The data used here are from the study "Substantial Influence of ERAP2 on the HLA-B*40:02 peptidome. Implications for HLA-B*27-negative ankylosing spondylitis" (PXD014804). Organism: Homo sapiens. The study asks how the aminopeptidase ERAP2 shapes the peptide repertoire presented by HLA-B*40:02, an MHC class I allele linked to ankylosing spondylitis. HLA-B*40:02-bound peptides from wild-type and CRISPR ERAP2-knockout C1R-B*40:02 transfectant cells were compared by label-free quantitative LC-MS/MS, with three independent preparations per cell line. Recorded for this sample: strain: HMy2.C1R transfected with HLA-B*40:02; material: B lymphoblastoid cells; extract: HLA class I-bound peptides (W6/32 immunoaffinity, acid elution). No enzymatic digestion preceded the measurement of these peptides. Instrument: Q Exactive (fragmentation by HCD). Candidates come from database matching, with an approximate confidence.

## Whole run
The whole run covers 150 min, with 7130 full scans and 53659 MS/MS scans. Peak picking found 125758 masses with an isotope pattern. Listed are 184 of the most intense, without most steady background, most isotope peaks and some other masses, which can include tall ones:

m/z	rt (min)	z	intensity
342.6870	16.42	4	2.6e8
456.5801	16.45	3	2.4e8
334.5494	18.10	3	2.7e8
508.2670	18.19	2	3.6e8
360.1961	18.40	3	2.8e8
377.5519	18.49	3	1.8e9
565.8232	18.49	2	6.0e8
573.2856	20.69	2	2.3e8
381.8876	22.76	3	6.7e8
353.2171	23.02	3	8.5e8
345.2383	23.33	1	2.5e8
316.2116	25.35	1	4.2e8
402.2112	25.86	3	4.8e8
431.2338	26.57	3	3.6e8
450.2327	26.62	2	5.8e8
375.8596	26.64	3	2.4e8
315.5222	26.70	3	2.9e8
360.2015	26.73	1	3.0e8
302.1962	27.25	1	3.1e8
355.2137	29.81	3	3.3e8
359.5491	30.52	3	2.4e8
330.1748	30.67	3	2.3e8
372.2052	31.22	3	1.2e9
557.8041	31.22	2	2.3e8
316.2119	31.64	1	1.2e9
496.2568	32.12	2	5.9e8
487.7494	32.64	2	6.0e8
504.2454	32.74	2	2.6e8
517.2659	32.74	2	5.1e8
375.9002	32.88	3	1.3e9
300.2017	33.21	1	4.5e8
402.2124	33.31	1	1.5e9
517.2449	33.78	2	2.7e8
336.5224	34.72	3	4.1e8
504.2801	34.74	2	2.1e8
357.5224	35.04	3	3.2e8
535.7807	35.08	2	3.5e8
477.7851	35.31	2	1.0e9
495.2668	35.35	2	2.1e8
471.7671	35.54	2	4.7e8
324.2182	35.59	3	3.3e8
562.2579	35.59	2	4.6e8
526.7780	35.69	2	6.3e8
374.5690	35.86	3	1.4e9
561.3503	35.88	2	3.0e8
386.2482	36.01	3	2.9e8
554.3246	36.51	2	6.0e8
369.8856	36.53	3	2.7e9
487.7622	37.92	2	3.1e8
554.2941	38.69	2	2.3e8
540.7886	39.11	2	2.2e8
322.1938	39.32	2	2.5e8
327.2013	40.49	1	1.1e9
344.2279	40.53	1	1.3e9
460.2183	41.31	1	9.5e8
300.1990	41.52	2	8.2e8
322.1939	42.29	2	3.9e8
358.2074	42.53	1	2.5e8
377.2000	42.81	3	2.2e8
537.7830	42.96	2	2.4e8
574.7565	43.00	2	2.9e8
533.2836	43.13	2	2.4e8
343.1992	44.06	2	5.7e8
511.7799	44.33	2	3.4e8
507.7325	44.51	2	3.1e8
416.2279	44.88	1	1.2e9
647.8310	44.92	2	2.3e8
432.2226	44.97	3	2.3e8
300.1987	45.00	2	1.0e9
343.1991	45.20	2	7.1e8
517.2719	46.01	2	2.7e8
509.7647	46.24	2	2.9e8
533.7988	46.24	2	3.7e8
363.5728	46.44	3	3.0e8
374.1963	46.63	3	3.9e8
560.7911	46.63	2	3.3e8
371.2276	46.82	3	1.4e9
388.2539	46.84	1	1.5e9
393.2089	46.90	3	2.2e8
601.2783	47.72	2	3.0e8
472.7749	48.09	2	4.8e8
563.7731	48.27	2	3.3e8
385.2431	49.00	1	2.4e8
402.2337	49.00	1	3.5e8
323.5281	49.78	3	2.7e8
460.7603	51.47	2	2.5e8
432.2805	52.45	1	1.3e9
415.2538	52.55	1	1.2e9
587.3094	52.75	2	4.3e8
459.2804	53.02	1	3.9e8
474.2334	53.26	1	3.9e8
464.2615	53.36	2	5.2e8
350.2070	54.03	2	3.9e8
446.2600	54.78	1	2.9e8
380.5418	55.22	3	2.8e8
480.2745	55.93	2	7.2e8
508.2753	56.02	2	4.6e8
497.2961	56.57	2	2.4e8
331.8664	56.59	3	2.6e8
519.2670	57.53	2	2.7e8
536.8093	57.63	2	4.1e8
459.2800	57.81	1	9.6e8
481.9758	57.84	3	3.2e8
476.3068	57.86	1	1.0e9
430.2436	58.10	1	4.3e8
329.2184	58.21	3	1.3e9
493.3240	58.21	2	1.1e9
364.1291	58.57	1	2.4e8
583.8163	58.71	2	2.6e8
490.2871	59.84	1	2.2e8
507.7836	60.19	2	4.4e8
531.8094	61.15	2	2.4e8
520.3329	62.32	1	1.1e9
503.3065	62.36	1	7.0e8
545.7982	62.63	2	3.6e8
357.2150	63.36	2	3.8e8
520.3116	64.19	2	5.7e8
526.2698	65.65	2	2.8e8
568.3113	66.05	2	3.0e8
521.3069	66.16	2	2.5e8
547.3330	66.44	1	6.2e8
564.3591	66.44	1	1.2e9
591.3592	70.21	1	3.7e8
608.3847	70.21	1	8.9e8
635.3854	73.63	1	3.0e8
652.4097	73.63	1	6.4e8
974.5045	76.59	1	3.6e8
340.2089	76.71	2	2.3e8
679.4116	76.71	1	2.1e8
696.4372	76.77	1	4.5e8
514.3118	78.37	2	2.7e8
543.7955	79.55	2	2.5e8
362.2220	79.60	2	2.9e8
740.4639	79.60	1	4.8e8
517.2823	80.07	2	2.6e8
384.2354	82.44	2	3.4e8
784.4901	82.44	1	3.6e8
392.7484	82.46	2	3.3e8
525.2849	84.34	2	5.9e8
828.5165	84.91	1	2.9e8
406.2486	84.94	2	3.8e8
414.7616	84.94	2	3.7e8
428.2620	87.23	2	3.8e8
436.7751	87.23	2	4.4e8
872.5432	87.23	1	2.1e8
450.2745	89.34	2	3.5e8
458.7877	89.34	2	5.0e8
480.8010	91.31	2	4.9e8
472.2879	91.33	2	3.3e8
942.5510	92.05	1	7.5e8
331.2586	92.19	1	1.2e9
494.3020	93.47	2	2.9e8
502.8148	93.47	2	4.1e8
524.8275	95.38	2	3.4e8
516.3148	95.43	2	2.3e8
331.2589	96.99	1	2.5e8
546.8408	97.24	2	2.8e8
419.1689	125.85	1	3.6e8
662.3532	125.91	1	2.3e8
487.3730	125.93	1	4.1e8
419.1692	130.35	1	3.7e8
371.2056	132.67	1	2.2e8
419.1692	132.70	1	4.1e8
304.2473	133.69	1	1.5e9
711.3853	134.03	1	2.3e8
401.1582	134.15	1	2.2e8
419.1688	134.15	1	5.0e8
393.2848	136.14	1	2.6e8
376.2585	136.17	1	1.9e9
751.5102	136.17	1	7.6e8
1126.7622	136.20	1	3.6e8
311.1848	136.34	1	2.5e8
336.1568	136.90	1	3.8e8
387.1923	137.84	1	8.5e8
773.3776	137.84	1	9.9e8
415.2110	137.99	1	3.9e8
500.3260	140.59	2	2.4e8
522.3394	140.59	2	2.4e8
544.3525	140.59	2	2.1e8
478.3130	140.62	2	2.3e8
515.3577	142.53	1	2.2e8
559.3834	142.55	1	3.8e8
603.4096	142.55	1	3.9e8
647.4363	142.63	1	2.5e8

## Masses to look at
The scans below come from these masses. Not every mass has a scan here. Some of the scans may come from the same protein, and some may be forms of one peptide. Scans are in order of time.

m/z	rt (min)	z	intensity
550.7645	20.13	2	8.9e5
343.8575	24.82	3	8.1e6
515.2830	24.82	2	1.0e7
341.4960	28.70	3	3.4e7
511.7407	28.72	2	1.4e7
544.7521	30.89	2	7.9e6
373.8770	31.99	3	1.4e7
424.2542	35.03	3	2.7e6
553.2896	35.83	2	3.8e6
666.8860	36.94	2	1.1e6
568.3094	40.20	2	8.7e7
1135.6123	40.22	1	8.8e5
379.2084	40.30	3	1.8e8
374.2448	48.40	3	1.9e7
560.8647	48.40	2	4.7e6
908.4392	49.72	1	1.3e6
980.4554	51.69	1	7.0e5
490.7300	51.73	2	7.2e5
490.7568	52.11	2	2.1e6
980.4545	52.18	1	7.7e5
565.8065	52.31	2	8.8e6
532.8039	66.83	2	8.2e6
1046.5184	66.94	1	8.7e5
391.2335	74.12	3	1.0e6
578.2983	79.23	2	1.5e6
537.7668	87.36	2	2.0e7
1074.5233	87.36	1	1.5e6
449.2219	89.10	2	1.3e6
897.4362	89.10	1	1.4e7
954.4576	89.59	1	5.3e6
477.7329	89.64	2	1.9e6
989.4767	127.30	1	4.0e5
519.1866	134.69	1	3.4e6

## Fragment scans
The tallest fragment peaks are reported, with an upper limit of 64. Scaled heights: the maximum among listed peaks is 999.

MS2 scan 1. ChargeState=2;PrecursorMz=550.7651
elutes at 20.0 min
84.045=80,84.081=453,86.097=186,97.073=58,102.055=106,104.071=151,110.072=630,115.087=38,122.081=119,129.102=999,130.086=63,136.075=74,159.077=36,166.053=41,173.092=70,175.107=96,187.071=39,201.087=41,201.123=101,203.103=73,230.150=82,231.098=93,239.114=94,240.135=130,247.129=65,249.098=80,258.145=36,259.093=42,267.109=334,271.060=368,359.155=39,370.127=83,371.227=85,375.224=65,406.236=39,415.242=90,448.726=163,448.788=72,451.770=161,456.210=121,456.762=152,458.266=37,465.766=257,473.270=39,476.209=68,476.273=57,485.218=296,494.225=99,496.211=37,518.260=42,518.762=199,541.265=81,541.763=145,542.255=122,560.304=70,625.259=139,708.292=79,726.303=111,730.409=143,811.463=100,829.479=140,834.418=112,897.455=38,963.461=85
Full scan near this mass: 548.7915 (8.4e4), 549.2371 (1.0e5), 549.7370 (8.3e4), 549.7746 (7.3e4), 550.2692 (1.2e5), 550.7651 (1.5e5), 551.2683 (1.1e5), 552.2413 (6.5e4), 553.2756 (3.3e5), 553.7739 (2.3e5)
Fragment matches: y(2) +DL 247.129, y(3) +K 375.224, y(4) +T 476.273, y(7) +TQE 834.418, y(8) +E 963.461, b(2) +HE 267.109, b(4) +TQ 496.211, b(5) +E 625.259, b(6) +T 726.303, b(8)^2 +KD 485.218, y(4)-H2O 458.266, b(2)-H2O 249.098, b(6)-H2O 708.292, b(8)-H2O^2 476.209, a(2) 239.114, parent-H2O^2 541.763, parent-NH3^2 542.255, int(ETQ) 359.155, E-H2O immonium 84.045, K-NH3 immonium 84.081, L/I immonium 86.097, E immonium 102.055, H immonium 110.072
Shortlist:
- HETQETKDL	99%

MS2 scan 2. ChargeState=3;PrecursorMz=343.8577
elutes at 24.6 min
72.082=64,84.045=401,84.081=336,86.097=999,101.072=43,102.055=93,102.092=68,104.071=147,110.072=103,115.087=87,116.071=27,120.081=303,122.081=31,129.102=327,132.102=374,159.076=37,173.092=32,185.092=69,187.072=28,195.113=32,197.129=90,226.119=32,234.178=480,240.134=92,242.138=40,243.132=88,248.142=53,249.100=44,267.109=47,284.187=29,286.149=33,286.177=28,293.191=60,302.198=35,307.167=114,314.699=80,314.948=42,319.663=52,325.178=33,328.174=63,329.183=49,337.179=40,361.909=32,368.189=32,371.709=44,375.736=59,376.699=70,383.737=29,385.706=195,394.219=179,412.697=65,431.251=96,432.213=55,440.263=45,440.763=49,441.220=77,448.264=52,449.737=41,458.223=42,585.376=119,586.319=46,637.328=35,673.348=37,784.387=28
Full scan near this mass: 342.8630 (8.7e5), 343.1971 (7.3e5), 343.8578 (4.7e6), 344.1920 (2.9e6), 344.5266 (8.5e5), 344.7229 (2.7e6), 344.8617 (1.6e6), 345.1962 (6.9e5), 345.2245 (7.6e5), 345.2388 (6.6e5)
Fragment matches: y(1) +L 132.102, b(3) +KEA 329.183, b(4) +E 458.223, b(5) +K 586.319, b(6) +S 673.348, b(6)^2 337.179, b(7)^2 +P 385.706, b(8)^2 +Q 449.737, y(2)-NH3 243.132, b(2)-H2O 240.134, b(6)-H2O^2 328.174, b(7)-H2O^2 376.699, b(8)-NH3^2 441.220, E-H2O immonium 84.045, K-NH3 immonium 84.081, L/I immonium 86.097, Q immonium 101.072, E immonium 102.055
Shortlist:
- KEAEKSPQL	99%

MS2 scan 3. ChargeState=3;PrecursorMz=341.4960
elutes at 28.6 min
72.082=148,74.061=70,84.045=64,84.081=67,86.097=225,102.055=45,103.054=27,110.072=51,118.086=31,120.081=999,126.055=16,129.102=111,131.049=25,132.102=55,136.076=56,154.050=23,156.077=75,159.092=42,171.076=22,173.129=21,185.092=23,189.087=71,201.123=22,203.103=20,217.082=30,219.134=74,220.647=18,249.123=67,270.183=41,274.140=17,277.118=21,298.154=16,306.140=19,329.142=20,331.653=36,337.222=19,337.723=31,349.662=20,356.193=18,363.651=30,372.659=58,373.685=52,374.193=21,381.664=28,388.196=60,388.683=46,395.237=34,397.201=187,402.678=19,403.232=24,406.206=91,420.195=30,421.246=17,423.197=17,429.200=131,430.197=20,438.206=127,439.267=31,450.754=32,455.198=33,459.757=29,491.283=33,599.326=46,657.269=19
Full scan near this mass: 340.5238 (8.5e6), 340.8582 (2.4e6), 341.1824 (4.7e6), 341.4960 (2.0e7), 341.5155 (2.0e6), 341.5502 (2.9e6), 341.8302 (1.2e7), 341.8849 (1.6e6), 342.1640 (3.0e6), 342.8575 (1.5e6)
Fragment matches: y(1) +L 132.102, y(2) +S 219.134, y(3) +H 356.193, y(5) +SR 599.326, y(6)^2 +M[+15.9949] 373.685, y(7)^2 +E 438.206, b(2) +FE 277.118, b(6)^2 402.678, y(2)-H2O 201.123, y(7)-CH4SO^2 406.206, y(7)-H2O^2 429.200, a(2) 249.123, E-H2O immonium 84.045, L/I immonium 86.097, E immonium 102.055, H immonium 110.072, F immonium 120.081
Shortlist:
- FEM[+15.9949]SRHSL	99%

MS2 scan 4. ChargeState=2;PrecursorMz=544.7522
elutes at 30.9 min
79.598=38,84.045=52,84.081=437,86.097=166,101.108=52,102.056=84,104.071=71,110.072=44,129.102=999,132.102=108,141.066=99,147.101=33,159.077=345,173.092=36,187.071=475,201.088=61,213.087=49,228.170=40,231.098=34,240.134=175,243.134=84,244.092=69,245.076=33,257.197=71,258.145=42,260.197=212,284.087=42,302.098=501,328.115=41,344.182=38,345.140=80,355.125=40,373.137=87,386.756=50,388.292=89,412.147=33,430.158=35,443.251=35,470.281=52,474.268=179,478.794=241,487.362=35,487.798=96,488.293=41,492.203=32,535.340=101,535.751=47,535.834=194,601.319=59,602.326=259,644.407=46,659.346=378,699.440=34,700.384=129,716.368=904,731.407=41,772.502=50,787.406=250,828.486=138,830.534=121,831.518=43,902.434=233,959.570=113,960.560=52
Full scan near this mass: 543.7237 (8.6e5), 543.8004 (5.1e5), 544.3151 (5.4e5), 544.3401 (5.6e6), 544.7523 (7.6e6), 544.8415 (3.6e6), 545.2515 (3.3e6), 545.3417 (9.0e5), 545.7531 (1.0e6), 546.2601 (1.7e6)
Fragment matches: y(1) +L 132.102, y(4) +GRE 474.268, y(6) +GA 602.326, y(7) +G 659.346, y(8) +G 716.368, y(9) +A 787.406, y(10) +D 902.434, b(2) +GE 187.071, b(3) +D 302.098, b(4) +A 373.137, b(5) +G 430.158, y(2)-H2O 243.134, b(3)-H2O 284.087, b(4)-H2O 355.125, b(5)-H2O 412.147, a(2) 159.077, a(4) 345.140, parent-H2O^2 535.751, int(DAG) 244.092, int(ED) 245.076, E-H2O immonium 84.045, L/I immonium 86.097, E immonium 102.056
Shortlist:
- GEDAGGGAGREL	99%

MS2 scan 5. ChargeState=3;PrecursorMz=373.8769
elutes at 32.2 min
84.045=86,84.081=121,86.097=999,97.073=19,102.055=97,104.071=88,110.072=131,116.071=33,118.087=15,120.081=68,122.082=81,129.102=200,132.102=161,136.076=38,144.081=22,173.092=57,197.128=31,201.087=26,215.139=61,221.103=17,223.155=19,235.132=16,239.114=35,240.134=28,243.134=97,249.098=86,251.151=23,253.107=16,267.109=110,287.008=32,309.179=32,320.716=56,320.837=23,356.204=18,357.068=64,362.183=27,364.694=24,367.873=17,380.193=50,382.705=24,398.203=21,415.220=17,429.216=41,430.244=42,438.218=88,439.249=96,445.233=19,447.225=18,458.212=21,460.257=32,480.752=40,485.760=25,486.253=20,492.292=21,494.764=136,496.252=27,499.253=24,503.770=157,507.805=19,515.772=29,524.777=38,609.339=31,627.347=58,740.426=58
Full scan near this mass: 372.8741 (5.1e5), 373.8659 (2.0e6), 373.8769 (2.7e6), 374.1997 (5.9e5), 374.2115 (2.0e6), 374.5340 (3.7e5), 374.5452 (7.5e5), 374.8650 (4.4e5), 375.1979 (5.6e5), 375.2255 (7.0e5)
Fragment matches: y(1) +L 132.102, y(3) +HE 398.203, y(4) +T 499.253, y(5) +K 627.347, y(6) +I 740.426, y(7)^2 +H 439.249, y(8)^2 +E 503.770, b(2) +LE 243.134, b(3) +H 380.193, b(7)^2 430.244, b(8)^2 +E 494.764, y(5)-H2O 609.339, b(3)-H2O 362.183, b(8)-H2O^2 485.760, b(8)-NH3^2 486.253, a(2) 215.139, parent-H2O^3 367.873, int(TH-H2O) 221.103, int(HI-CO) 223.155, int(TH) 239.114, int(EH-H2O) 249.098, int(HI) 251.151, int(EH) 267.109, int(KTHE) 496.252, E-H2O immonium 84.045, K-NH3 immonium 84.081, L/I immonium 86.097, E immonium 102.055, H immonium 110.072
Shortlist:
- LEHIKTHEL	99%

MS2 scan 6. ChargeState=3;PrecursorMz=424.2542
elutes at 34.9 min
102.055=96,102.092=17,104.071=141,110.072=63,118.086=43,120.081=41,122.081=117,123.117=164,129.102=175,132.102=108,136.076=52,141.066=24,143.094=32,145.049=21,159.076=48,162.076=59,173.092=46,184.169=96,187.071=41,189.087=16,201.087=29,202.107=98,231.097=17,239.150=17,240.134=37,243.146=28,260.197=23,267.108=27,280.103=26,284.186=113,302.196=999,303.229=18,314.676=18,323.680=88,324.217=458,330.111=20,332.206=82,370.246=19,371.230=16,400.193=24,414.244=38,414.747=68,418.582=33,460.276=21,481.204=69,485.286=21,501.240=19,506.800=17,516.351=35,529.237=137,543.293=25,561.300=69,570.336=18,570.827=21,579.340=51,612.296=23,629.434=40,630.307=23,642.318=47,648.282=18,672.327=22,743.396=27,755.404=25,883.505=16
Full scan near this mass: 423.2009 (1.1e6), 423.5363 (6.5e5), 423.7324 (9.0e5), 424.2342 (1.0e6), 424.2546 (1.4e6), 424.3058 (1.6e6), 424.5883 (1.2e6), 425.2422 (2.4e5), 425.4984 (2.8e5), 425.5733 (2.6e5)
Fragment matches: y(1) +L 132.102, y(2) +K 260.197, y(4) +KQ 516.351, y(5) +I 629.434, b(3) +REN 400.193, b(4) +E 529.237, b(5) +I 642.318, b(6) +I 755.404, b(7) +K 883.505, b(9)^2 +QK 570.336, y(3)-H2O 370.246, y(3)-NH3 371.230, a(4) 501.240, parent-NH3^3 418.582, E immonium 102.055
Shortlist:
- RENEIIKQKL	90%

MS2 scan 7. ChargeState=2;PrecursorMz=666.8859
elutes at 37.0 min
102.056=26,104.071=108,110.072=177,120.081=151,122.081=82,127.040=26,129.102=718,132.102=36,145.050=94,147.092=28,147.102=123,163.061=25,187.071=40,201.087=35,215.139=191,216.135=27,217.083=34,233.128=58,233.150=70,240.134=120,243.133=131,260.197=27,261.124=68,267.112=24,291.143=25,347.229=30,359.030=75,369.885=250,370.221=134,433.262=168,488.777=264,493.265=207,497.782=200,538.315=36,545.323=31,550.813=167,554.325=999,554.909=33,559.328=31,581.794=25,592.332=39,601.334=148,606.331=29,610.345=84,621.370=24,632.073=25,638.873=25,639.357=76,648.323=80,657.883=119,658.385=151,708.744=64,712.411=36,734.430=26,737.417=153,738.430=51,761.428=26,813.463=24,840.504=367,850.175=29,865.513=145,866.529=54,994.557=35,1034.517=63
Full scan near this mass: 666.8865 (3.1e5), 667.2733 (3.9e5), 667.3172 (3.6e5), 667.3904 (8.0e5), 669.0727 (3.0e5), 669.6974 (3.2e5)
Fragment matches: y(1) +L 132.102, y(2) +T 233.150, y(4) +PY 493.265, y(9)^2 538.315, b(6) 712.411, b(7) +K 840.504, b(9)^2 +PY 550.813, b(10)^2 +T 601.334, y(2)-H2O 215.139, b(2)-H2O 240.134, b(10)-H2O^2 592.332, parent-H2O^2 657.883, E immonium 102.056, parent-H2O^2 isotope 658.385
Shortlist:
- KEGRQIKPYTL	99%

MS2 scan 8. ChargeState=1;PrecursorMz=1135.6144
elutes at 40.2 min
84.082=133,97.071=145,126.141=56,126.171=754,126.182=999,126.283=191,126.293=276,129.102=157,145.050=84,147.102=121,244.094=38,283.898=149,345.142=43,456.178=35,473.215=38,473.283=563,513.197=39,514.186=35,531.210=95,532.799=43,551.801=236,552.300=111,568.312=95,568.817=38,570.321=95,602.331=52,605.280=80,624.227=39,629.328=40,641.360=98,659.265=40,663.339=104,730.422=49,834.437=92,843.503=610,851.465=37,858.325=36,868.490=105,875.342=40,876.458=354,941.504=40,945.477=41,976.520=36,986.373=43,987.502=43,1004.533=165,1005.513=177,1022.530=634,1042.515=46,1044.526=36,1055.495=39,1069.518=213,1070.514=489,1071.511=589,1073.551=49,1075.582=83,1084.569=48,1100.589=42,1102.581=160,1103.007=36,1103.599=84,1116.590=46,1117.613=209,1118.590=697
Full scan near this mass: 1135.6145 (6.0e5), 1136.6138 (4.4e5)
Fragment matches: y(4) 473.283, y(5) +E 602.331, y(6) +K 730.422, y(7) +L 843.503, b(5) 663.339, b(7) +GR 876.458, b(8) +Q 1004.533, b(8)-NH3 987.502, a(8) 976.520, parent-H2O 1117.613, parent-NH3 1118.590, K-NH3 immonium 84.082
Shortlist:
- YELKEGRQI	99%

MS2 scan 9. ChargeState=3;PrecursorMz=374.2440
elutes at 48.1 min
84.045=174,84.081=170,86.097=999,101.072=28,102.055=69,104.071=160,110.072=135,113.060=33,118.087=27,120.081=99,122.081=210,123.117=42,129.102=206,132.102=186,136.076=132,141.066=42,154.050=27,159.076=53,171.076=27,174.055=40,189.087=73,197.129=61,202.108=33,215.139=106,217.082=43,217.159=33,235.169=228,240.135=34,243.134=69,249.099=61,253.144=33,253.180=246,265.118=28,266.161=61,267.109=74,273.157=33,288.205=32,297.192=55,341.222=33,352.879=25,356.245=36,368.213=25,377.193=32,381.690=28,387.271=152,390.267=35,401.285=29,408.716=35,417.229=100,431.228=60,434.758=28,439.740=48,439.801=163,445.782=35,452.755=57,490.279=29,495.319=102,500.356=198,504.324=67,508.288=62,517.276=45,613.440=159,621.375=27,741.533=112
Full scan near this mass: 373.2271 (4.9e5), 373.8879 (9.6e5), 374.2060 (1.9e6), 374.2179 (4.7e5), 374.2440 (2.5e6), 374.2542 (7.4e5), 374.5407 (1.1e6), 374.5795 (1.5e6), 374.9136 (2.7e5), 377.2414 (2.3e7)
Fragment matches: y(1) +V 118.087, y(3) +IR 387.271, y(4) +I 500.356, y(5) +I 613.440, y(6) +K 741.533, y(7)^2 +H 439.801, y(8)^2 +E 504.324, b(2) +LE 243.134, b(4) +HK 508.288, b(5) +I 621.375, y(8)-H2O^2 495.319, b(4)-H2O 490.279, a(2) 215.139, int(EH-H2O) 249.099, int(HK) 266.161, int(EH) 267.109, E-H2O immonium 84.045, K-NH3 immonium 84.081, L/I immonium 86.097, E immonium 102.055, H immonium 110.072
Shortlist:
- LEHKIIIRV	98%

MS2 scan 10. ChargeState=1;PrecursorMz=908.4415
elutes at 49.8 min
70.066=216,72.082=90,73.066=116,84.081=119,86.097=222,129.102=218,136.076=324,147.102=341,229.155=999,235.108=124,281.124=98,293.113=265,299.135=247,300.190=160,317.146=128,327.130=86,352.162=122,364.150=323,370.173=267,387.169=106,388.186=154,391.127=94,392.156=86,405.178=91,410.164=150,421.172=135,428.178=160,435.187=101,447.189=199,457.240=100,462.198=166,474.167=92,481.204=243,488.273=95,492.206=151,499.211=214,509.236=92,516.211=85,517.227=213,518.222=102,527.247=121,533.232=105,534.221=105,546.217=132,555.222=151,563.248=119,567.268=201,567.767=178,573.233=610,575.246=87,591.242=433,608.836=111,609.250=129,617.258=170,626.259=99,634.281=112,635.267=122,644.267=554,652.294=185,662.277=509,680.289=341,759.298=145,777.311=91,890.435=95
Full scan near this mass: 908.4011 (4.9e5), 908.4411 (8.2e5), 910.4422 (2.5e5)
Fragment matches: y(2) +PL 229.155, y(3) +A 300.190, y(5) +ST 488.273, b(2) +YE 293.113, b(3) +A 364.150, b(4) +G 421.172, b(6) +ST 609.250, b(7) +A 680.289, b(6)-H2O 591.242, b(7)-H2O 662.277, a(7) 652.294, parent-H2O 890.435, int(AGST) 317.146, P immonium 70.066, L/I immonium 86.097, Y immonium 136.076
Shortlist:
- YEAGSTAPL	90%

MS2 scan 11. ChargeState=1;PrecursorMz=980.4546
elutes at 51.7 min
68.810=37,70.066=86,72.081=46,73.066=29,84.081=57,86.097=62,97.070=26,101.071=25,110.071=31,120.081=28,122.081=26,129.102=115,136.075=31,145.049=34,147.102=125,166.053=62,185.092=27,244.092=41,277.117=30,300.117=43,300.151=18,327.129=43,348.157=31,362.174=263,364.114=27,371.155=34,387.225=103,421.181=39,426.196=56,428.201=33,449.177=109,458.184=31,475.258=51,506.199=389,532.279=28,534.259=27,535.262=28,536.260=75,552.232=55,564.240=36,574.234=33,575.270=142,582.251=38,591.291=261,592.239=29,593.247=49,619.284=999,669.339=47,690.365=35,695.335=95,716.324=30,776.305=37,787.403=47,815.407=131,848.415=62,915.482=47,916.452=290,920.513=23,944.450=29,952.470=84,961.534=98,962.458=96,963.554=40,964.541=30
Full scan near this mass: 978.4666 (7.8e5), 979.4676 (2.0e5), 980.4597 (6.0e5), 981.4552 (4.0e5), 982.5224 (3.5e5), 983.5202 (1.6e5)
Fragment matches: y(1) +M[+15.9949] 166.053, y(3) +PV 362.174, y(4) +L 475.258, y(5) +G 532.279, y(6) +H 669.339, b(4) 449.177, b(5) +G 506.199, b(6) +L 619.284, b(8) +PV 815.407, a(4) 421.181, a(6) 591.291, parent-CH4SO 916.452, P immonium 70.066, V immonium 72.081, L/I immonium 86.097, Q immonium 101.071, H immonium 110.071
Shortlist:
- [-17.0265]-QEAHGLPVM[+15.9949]	99%

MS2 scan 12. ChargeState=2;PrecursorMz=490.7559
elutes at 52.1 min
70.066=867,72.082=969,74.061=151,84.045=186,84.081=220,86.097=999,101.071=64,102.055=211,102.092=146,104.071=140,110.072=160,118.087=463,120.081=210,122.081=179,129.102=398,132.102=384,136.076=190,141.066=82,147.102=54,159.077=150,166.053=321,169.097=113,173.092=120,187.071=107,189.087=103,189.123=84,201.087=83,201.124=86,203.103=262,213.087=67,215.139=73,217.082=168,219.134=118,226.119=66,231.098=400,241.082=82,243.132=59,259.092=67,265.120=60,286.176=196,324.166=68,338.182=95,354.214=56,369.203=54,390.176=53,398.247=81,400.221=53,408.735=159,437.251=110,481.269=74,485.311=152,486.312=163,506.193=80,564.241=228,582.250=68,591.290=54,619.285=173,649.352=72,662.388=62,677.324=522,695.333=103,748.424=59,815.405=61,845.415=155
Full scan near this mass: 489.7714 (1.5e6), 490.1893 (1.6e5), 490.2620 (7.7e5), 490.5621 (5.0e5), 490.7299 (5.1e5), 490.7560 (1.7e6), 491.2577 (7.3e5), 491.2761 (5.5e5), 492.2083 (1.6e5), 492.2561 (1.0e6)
Fragment matches: y(1) +V 118.087, y(2) +A 189.123, y(3) +P 286.176, b(2) +EE 259.092, b(5) +VSH 582.250, b(6) +I 695.333, b(2)-H2O 241.082, b(5)-H2O 564.241, b(6)-H2O 677.324, b(8)-H2O 845.415, a(1) 102.055, a(2) 231.098, int(PA) 169.097, int(VSH) 324.166, int(SHI) 338.182, int(VSHI) 437.251, P immonium 70.066, V immonium 72.082, E-H2O immonium 84.045, L/I immonium 86.097, H immonium 110.072
Shortlist:
- EEVSHIPAV	99%

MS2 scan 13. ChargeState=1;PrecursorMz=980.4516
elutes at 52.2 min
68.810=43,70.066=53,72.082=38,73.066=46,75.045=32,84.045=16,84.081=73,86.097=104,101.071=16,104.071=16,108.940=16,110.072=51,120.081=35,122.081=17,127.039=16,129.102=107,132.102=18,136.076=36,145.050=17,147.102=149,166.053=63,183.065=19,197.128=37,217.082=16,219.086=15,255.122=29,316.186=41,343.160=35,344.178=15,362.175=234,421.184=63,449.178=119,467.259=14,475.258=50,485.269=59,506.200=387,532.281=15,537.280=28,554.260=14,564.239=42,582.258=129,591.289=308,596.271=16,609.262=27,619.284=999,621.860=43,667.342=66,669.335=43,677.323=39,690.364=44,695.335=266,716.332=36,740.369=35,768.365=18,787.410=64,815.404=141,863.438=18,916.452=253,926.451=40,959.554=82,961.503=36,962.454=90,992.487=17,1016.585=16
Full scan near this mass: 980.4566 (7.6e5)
Same precursor as scan 11 and at about the same time. Shared peaks include scan 11's b(5), b(6), b(8), y(1), y(3), y(4), y(5) and y(6).
Fragment matches: y(1) +M[+15.9949] 166.053, y(3) +PV 362.175, y(4) +L 475.258, y(5) +G 532.281, y(6) +H 669.335, y(7) +A 740.369, b(4) 449.178, b(5) +G 506.200, b(6) +L 619.284, b(7) +P 716.332, b(8) +V 815.404, a(1) 84.045, a(4) 421.184, a(6) 591.289, a(8) 787.410, parent-CH4SO 916.452, int(PV) 197.128, P immonium 70.066, V immonium 72.082, L/I immonium 86.097, Q immonium 101.071, H immonium 110.072
Shortlist:
- [-17.0265]-QEAHGLPVM[+15.9949]	99%

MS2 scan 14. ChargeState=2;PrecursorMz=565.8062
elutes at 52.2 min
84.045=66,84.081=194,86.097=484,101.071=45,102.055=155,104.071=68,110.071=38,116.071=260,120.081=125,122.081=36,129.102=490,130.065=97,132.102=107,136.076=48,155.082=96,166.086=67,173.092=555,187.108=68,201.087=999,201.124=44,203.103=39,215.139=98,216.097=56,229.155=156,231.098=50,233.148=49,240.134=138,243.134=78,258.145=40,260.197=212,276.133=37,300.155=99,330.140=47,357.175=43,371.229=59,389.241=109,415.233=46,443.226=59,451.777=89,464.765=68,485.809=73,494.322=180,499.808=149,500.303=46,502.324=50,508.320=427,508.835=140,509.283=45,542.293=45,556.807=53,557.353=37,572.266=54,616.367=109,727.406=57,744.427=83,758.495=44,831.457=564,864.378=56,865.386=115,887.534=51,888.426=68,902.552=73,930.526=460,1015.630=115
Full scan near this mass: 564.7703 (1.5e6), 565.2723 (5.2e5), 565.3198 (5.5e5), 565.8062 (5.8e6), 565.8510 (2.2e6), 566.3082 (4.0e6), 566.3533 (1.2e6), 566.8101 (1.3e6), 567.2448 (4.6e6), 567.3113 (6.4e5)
Fragment matches: y(1) +L 132.102, y(2) +K 260.197, y(3) +E 389.241, y(4) +I 502.324, y(5) +N 616.367, y(6) +Q 744.427, y(7) +S 831.457, y(8) +V 930.526, b(2) +AE 201.087, b(3) +V 300.155, y(3)-H2O 371.229, y(6)-NH3 727.406, a(2) 173.092, int(VS) 187.108, int(IE-CO) 215.139, int(SQ) 216.097, int(EK-H2O) 240.134, int(IE) 243.134, int(EK) 258.145, int(SQN) 330.140, int(NIE) 357.175, int(SQNI) 443.226, E-H2O immonium 84.045, K-NH3 immonium 84.081, L/I immonium 86.097, Q immonium 101.071, E immonium 102.055
Shortlist:
- AEVSQNIEKL	99%

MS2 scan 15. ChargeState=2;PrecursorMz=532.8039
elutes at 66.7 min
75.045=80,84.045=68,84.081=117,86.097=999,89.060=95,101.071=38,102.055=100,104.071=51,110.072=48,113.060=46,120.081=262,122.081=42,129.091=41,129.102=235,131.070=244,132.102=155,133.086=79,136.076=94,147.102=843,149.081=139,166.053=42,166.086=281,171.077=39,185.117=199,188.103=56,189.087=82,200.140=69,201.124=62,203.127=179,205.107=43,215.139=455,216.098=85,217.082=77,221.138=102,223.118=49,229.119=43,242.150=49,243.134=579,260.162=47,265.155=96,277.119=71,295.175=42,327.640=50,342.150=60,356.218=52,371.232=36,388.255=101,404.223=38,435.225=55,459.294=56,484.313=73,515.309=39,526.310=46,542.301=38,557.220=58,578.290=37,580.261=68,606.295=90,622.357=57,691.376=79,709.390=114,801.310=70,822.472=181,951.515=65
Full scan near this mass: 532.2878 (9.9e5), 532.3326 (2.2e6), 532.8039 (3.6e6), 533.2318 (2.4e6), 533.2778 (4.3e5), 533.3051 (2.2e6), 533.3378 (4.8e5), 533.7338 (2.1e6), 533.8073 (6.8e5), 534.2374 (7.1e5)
Fragment matches: y(1) +L 132.102, y(2) +Q 260.162, y(3) +K 388.255, y(4) +A 459.294, y(5) +Y 622.357, y(6) +S 709.390, y(7) +L 822.472, y(8) +E 951.515, b(2) +IE 243.134, b(3) +L 356.218, y(2)-H2O 242.150, y(3)-NH3 371.232, y(6)-H2O 691.376, a(2) 215.139, int(LSYA) 435.225, E-H2O immonium 84.045, K-NH3 immonium 84.081, L/I immonium 86.097, Q immonium 101.071, E immonium 102.055, Y immonium 136.076
Shortlist:
- IELSYAKQL	99%

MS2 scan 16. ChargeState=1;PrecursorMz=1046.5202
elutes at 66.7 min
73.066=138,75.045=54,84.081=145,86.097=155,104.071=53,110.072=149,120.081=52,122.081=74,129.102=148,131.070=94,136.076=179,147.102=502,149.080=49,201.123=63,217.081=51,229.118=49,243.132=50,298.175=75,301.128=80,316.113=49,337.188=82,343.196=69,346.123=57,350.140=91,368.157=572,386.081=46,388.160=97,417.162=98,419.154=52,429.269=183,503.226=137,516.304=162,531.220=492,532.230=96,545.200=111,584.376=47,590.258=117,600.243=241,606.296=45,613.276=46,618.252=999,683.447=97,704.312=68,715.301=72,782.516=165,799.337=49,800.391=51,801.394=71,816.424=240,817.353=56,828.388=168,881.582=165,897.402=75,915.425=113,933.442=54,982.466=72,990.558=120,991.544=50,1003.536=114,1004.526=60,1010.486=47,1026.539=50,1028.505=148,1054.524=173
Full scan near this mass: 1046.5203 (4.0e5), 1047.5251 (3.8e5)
Fragment matches: y(4) 429.269, y(5) +S 516.304, y(7) +HY 816.424, b(3) +TEH 368.157, b(4) +Y 531.220, b(5) +S 618.252, b(6) +P 715.301, b(7) +L 828.388, b(8) +S 915.425, y(2)-H2O 201.123, b(5)-H2O 600.243, b(8)-H2O 897.402, a(4) 503.226, a(5) 590.258, a(7) 800.391, parent-H2O 1028.505, int(SPL) 298.175, int(HY) 301.128, int(HYS) 388.160, L/I immonium 86.097, H immonium 110.072, Y immonium 136.076
Shortlist:
- TEHYSPLSL	99%

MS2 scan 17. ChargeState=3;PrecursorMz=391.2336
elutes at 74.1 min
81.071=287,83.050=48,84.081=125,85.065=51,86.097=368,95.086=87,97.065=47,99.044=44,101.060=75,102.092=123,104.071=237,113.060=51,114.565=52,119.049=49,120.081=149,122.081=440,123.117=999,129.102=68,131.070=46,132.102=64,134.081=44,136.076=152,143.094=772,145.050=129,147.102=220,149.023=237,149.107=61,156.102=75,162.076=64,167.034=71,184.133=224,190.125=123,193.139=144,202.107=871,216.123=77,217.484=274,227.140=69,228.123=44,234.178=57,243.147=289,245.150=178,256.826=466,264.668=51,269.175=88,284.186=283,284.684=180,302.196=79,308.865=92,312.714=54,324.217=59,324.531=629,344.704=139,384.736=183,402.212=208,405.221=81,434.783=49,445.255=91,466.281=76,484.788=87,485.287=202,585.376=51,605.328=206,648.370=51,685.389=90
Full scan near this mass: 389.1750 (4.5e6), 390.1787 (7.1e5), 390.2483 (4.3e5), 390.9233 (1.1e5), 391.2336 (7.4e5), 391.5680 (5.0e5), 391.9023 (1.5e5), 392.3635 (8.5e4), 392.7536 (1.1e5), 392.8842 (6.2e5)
Fragment matches: nothing assigned
Shortlist: unassigned

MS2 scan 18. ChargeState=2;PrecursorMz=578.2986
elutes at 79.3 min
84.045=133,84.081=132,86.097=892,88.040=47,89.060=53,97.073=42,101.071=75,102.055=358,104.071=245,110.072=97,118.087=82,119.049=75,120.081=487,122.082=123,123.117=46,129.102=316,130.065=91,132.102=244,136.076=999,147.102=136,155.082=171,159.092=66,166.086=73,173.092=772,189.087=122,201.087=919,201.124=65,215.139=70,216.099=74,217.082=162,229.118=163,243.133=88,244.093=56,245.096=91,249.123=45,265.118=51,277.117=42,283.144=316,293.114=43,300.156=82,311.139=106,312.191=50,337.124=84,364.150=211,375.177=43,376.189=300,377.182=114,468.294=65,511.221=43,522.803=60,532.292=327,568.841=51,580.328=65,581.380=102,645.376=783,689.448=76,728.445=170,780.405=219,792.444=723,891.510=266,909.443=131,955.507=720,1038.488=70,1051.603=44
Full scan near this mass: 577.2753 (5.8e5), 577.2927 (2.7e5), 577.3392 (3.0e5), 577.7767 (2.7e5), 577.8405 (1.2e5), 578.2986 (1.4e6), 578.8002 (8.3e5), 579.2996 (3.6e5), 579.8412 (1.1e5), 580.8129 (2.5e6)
Fragment matches: y(1) +L 132.102, y(3) +PM[+15.9949] 376.189, y(4) +R 532.292, y(5) +L 645.376, y(6) +F 792.444, y(7) +Y 955.507, b(2) +AE 201.087, b(3) +Y 364.150, b(4) +F 511.221, b(6) +LR 780.405, y(2)-CH4SO 215.139, y(3)-CH4SO 312.191, y(4)-CH4SO 468.294, y(5)-CH4SO 581.380, y(6)-CH4SO 728.445, y(7)-CH4SO 891.510, a(2) 173.092, int(PM[+15.9949]) 245.096, int(EY-CO) 265.118, int(YF-CO) 283.144, int(EY) 293.114, int(YF) 311.139, int(YFLR) 580.328, E-H2O immonium 84.045, L/I immonium 86.097, E immonium 102.055, F immonium 120.081, Y immonium 136.076
Shortlist:
- AEYFLRPM[+15.9949]L	99%

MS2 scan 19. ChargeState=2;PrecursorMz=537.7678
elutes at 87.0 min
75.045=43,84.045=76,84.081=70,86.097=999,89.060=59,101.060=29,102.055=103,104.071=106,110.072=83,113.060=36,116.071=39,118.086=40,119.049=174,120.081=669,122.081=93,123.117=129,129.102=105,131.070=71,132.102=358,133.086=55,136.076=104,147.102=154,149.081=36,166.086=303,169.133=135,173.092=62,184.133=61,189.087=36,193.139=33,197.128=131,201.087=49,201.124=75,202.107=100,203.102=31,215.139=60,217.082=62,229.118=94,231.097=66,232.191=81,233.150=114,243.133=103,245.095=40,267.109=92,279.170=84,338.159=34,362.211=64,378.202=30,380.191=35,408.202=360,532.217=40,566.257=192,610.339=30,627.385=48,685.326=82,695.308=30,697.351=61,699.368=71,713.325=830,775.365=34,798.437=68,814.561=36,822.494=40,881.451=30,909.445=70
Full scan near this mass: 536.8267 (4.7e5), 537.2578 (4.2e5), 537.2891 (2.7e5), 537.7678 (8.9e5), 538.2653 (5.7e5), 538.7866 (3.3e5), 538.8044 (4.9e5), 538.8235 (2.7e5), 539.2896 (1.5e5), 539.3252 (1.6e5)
Fragment matches: y(1) +F 166.086, y(3) +PV 362.211, b(2) +HE 267.109, b(3) +I 380.191, b(5) +GE 566.257, b(6) +F 713.325, b(8) +PV 909.445, b(6)-H2O 695.308, a(6) 685.326, a(8) 881.451, int(PV-CO) 169.133, int(PV) 197.128, int(EI-CO) 215.139, int(EI) 243.133, E-H2O immonium 84.045, L/I immonium 86.097, E immonium 102.055, H immonium 110.072, F immonium 120.081
Shortlist:
- HEIGEFPVF	99%

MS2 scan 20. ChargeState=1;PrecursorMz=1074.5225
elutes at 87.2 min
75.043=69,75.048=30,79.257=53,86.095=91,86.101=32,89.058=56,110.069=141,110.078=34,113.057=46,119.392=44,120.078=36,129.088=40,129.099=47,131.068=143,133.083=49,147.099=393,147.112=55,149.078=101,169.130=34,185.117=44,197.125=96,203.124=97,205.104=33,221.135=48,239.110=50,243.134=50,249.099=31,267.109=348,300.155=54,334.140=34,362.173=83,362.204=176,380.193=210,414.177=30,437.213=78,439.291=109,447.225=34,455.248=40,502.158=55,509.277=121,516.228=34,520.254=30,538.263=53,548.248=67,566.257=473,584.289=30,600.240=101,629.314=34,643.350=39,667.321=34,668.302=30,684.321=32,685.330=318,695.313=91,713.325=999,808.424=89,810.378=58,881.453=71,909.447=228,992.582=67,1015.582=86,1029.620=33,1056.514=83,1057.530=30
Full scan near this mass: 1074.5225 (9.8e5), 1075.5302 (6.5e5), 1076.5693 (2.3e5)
Same neutral mass as scan 19, at another charge and at about the same time. Shared peaks include that scan's b(2), b(3), b(5), b(6), b(8) and y(3).
Fragment matches: y(3) +PVF 362.204, y(4) +F 509.277, y(7) +IGE 808.424, b(2) +HE 267.109, b(3) +I 380.193, b(4) +G 437.213, b(5) +E 566.257, b(6) +F 713.325, b(7) +P 810.378, b(8) +V 909.447, b(5)-H2O 548.248, b(6)-H2O 695.313, a(5) 538.263, a(6) 685.330, a(8) 881.453, parent-H2O 1056.514, int(EI) 243.134, int(EIG) 300.155, int(GEF) 334.140, int(IGEF) 447.225, L/I immonium 86.095, H immonium 110.069, F immonium 120.078
Shortlist:
- HEIGEFPVF	99%

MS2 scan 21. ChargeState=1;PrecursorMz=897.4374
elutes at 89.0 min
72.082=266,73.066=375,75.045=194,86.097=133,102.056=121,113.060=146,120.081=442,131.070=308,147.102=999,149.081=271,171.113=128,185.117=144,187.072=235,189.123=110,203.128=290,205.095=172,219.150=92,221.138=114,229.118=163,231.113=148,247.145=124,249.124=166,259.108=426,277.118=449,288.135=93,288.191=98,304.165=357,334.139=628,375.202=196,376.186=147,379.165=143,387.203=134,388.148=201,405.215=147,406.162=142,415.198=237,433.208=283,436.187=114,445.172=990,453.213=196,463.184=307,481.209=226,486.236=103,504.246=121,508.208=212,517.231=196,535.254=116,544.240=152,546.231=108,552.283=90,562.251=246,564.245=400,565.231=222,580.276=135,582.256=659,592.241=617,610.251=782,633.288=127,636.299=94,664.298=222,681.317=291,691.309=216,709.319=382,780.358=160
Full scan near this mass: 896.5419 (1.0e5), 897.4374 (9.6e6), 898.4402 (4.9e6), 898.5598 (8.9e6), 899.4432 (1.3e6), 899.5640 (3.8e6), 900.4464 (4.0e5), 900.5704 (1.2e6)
Fragment matches: y(2) +AV 189.123, y(3) +V 288.191, b(2) +EF 277.118, b(3) +E 406.162, b(4) +G 463.184, b(5) +F 610.251, b(6) +V 709.319, b(7) +A 780.358, y(2)-H2O 171.113, b(4)-H2O 445.172, b(5)-H2O 592.241, b(6)-H2O 691.309, a(1) 102.056, a(2) 249.124, a(5) 582.256, int(GFV) 304.165, int(FEG) 334.139, int(GFVA) 375.202, int(EGFV) 433.208, int(FEGF) 481.209, V immonium 72.082, F immonium 120.081
Shortlist:
- EFEGFVAV	95%

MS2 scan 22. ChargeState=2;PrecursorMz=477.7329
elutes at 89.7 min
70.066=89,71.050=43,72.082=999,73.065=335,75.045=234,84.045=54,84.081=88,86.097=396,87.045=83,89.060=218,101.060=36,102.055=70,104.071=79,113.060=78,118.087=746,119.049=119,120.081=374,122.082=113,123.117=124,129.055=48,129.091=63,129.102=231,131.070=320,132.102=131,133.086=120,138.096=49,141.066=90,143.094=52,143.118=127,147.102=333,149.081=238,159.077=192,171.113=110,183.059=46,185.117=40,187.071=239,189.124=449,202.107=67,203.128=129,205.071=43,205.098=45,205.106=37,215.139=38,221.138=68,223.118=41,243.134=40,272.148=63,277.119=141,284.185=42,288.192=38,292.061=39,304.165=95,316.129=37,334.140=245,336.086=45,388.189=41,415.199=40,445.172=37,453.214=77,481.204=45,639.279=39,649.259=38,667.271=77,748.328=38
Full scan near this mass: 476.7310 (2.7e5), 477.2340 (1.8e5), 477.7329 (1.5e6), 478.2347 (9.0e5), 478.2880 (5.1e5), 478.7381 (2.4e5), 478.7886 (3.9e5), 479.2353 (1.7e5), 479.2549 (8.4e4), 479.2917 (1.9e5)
Relative to scan 21, this peptide measures about 57.02 Da heavier. The peaks in common include scan 21's y(2) and y(3). Moved by the same mass: scan 21's b(2) to 334.140 (b(3) here), b(5) to 667.271 (b(6) here).
Fragment matches: y(1) +V 118.087, y(2) +A 189.124, y(3) +V 288.192, b(2) +GE 187.071, b(3) +F 334.140, b(6) +EGF 667.271, y(2)-H2O 171.113, b(3)-H2O 316.129, b(4)-H2O 445.172, b(6)-H2O 649.259, b(7)-H2O 748.328, a(2) 159.077, a(6) 639.279, int(GFV) 304.165, V immonium 72.082, E-H2O immonium 84.045, E immonium 102.055, F immonium 120.081
Shortlist:
- GEFEGFVAV	99%

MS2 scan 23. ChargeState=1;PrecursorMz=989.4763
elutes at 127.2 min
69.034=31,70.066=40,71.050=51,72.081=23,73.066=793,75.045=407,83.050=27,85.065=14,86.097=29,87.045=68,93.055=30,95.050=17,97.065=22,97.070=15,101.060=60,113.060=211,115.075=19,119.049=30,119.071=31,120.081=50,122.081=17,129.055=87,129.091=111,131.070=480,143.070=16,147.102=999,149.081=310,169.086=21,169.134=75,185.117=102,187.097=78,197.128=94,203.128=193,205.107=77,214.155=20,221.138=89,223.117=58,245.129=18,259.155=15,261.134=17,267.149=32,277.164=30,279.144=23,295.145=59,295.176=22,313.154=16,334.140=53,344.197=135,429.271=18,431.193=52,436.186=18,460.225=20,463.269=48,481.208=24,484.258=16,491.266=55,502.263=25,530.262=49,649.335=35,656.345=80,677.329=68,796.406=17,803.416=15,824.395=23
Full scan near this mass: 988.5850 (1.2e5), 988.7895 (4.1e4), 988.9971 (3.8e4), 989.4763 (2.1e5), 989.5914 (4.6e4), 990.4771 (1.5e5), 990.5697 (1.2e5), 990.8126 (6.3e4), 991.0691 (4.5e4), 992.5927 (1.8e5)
Fragment matches: y(2) +FF 313.154, y(3) +F 460.225, y(5) +PV 656.345, y(6) +F 803.416, b(3) +GEF 334.140, b(4) +P 431.193, b(5) +V 530.262, b(6) +F 677.329, b(7) +F 824.395, y(2)-H2O 295.145, a(5) 502.263, a(6) 649.335, a(7) 796.406, P immonium 70.066, V immonium 72.081, F immonium 120.081
Shortlist:
- GEFPVFFF	90%

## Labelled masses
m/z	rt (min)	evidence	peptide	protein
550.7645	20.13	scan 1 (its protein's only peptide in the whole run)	HETQETKDL	ZNF330 (rests on one peptide)
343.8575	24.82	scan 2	KEAEKSPQL	WRAP73
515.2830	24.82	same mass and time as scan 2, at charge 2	KEAEKSPQL	WRAP73
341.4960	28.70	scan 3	FEM[+15.9949]SRHSL	CD74
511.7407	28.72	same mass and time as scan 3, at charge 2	FEM[+15.9949]SRHSL	CD74
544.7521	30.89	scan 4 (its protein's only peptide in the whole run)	GEDAGGGAGREL	UBFD1 (rests on one peptide)
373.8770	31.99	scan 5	LEHIKTHEL	CSK
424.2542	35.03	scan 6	RENEIIKQKL	KIF4A
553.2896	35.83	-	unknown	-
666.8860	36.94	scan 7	KEGRQIKPYTL	PSMB3
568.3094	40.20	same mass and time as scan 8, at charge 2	YELKEGRQI	PSMB3
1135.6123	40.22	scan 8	YELKEGRQI	PSMB3
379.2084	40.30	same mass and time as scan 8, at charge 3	YELKEGRQI	PSMB3
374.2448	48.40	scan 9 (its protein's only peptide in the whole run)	LEHKIIIRV	POLR2J3 (or a close relative) (rests on one peptide)
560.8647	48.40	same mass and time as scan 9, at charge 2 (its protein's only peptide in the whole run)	LEHKIIIRV	POLR2J3 (or a close relative) (rests on one peptide)
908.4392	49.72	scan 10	YEAGSTAPL	PPHLN1
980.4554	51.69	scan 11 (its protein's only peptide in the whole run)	[-17.0265]-QEAHGLPVM[+15.9949]	SYT11 (rests on one peptide)
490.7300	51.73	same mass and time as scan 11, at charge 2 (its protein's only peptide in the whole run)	[-17.0265]-QEAHGLPVM[+15.9949]	SYT11 (rests on one peptide)
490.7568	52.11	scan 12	EEVSHIPAV	CD74
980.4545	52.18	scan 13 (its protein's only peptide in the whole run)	[-17.0265]-QEAHGLPVM[+15.9949]	SYT11 (rests on one peptide)
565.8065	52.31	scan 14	AEVSQNIEKL	FNBP1
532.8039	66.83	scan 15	IELSYAKQL	FNBP1
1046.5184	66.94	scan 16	TEHYSPLSL	TTC13
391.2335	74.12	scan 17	unknown	-
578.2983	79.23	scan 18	AEYFLRPM[+15.9949]L	IPO5
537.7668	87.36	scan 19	HEIGEFPVF	NSD2
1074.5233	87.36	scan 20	HEIGEFPVF	NSD2
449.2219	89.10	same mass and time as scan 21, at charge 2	EFEGFVAV	DPP3
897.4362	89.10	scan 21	EFEGFVAV	DPP3
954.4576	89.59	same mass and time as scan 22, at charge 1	GEFEGFVAV	DPP3
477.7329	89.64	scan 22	GEFEGFVAV	DPP3
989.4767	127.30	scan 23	GEFPVFFF	NSD2
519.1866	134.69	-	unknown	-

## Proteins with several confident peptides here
- Scans 3 and 12: 2 peptides of HLA class II histocompatibility antigen gamma chain (CD74, P04233). These scans cover residues 191-198 and 215-223 of its 296 residues.
- Scans 7 and 8: 2 peptides of Proteasome subunit beta type-3 (PSMB3, P49720). These scans cover residues 74-87 of its 205 residues.
- Scans 14 and 15: 2 peptides of Formin-binding protein 1 (FNBP1, Q96RU3). These scans cover residues 38-46 and 459-468 of its 617 residues.
- Scans 19, 20 and 23: 2 peptides of Histone-lysine N-methyltransferase NSD2 (NSD2, O96028). These scans cover residues 913-923 of its 1365 residues.
- Scans 21 and 22: 2 peptides of Dipeptidyl peptidase 3 (DPP3, Q9NY33). These scans cover residues 326-334 of its 737 residues.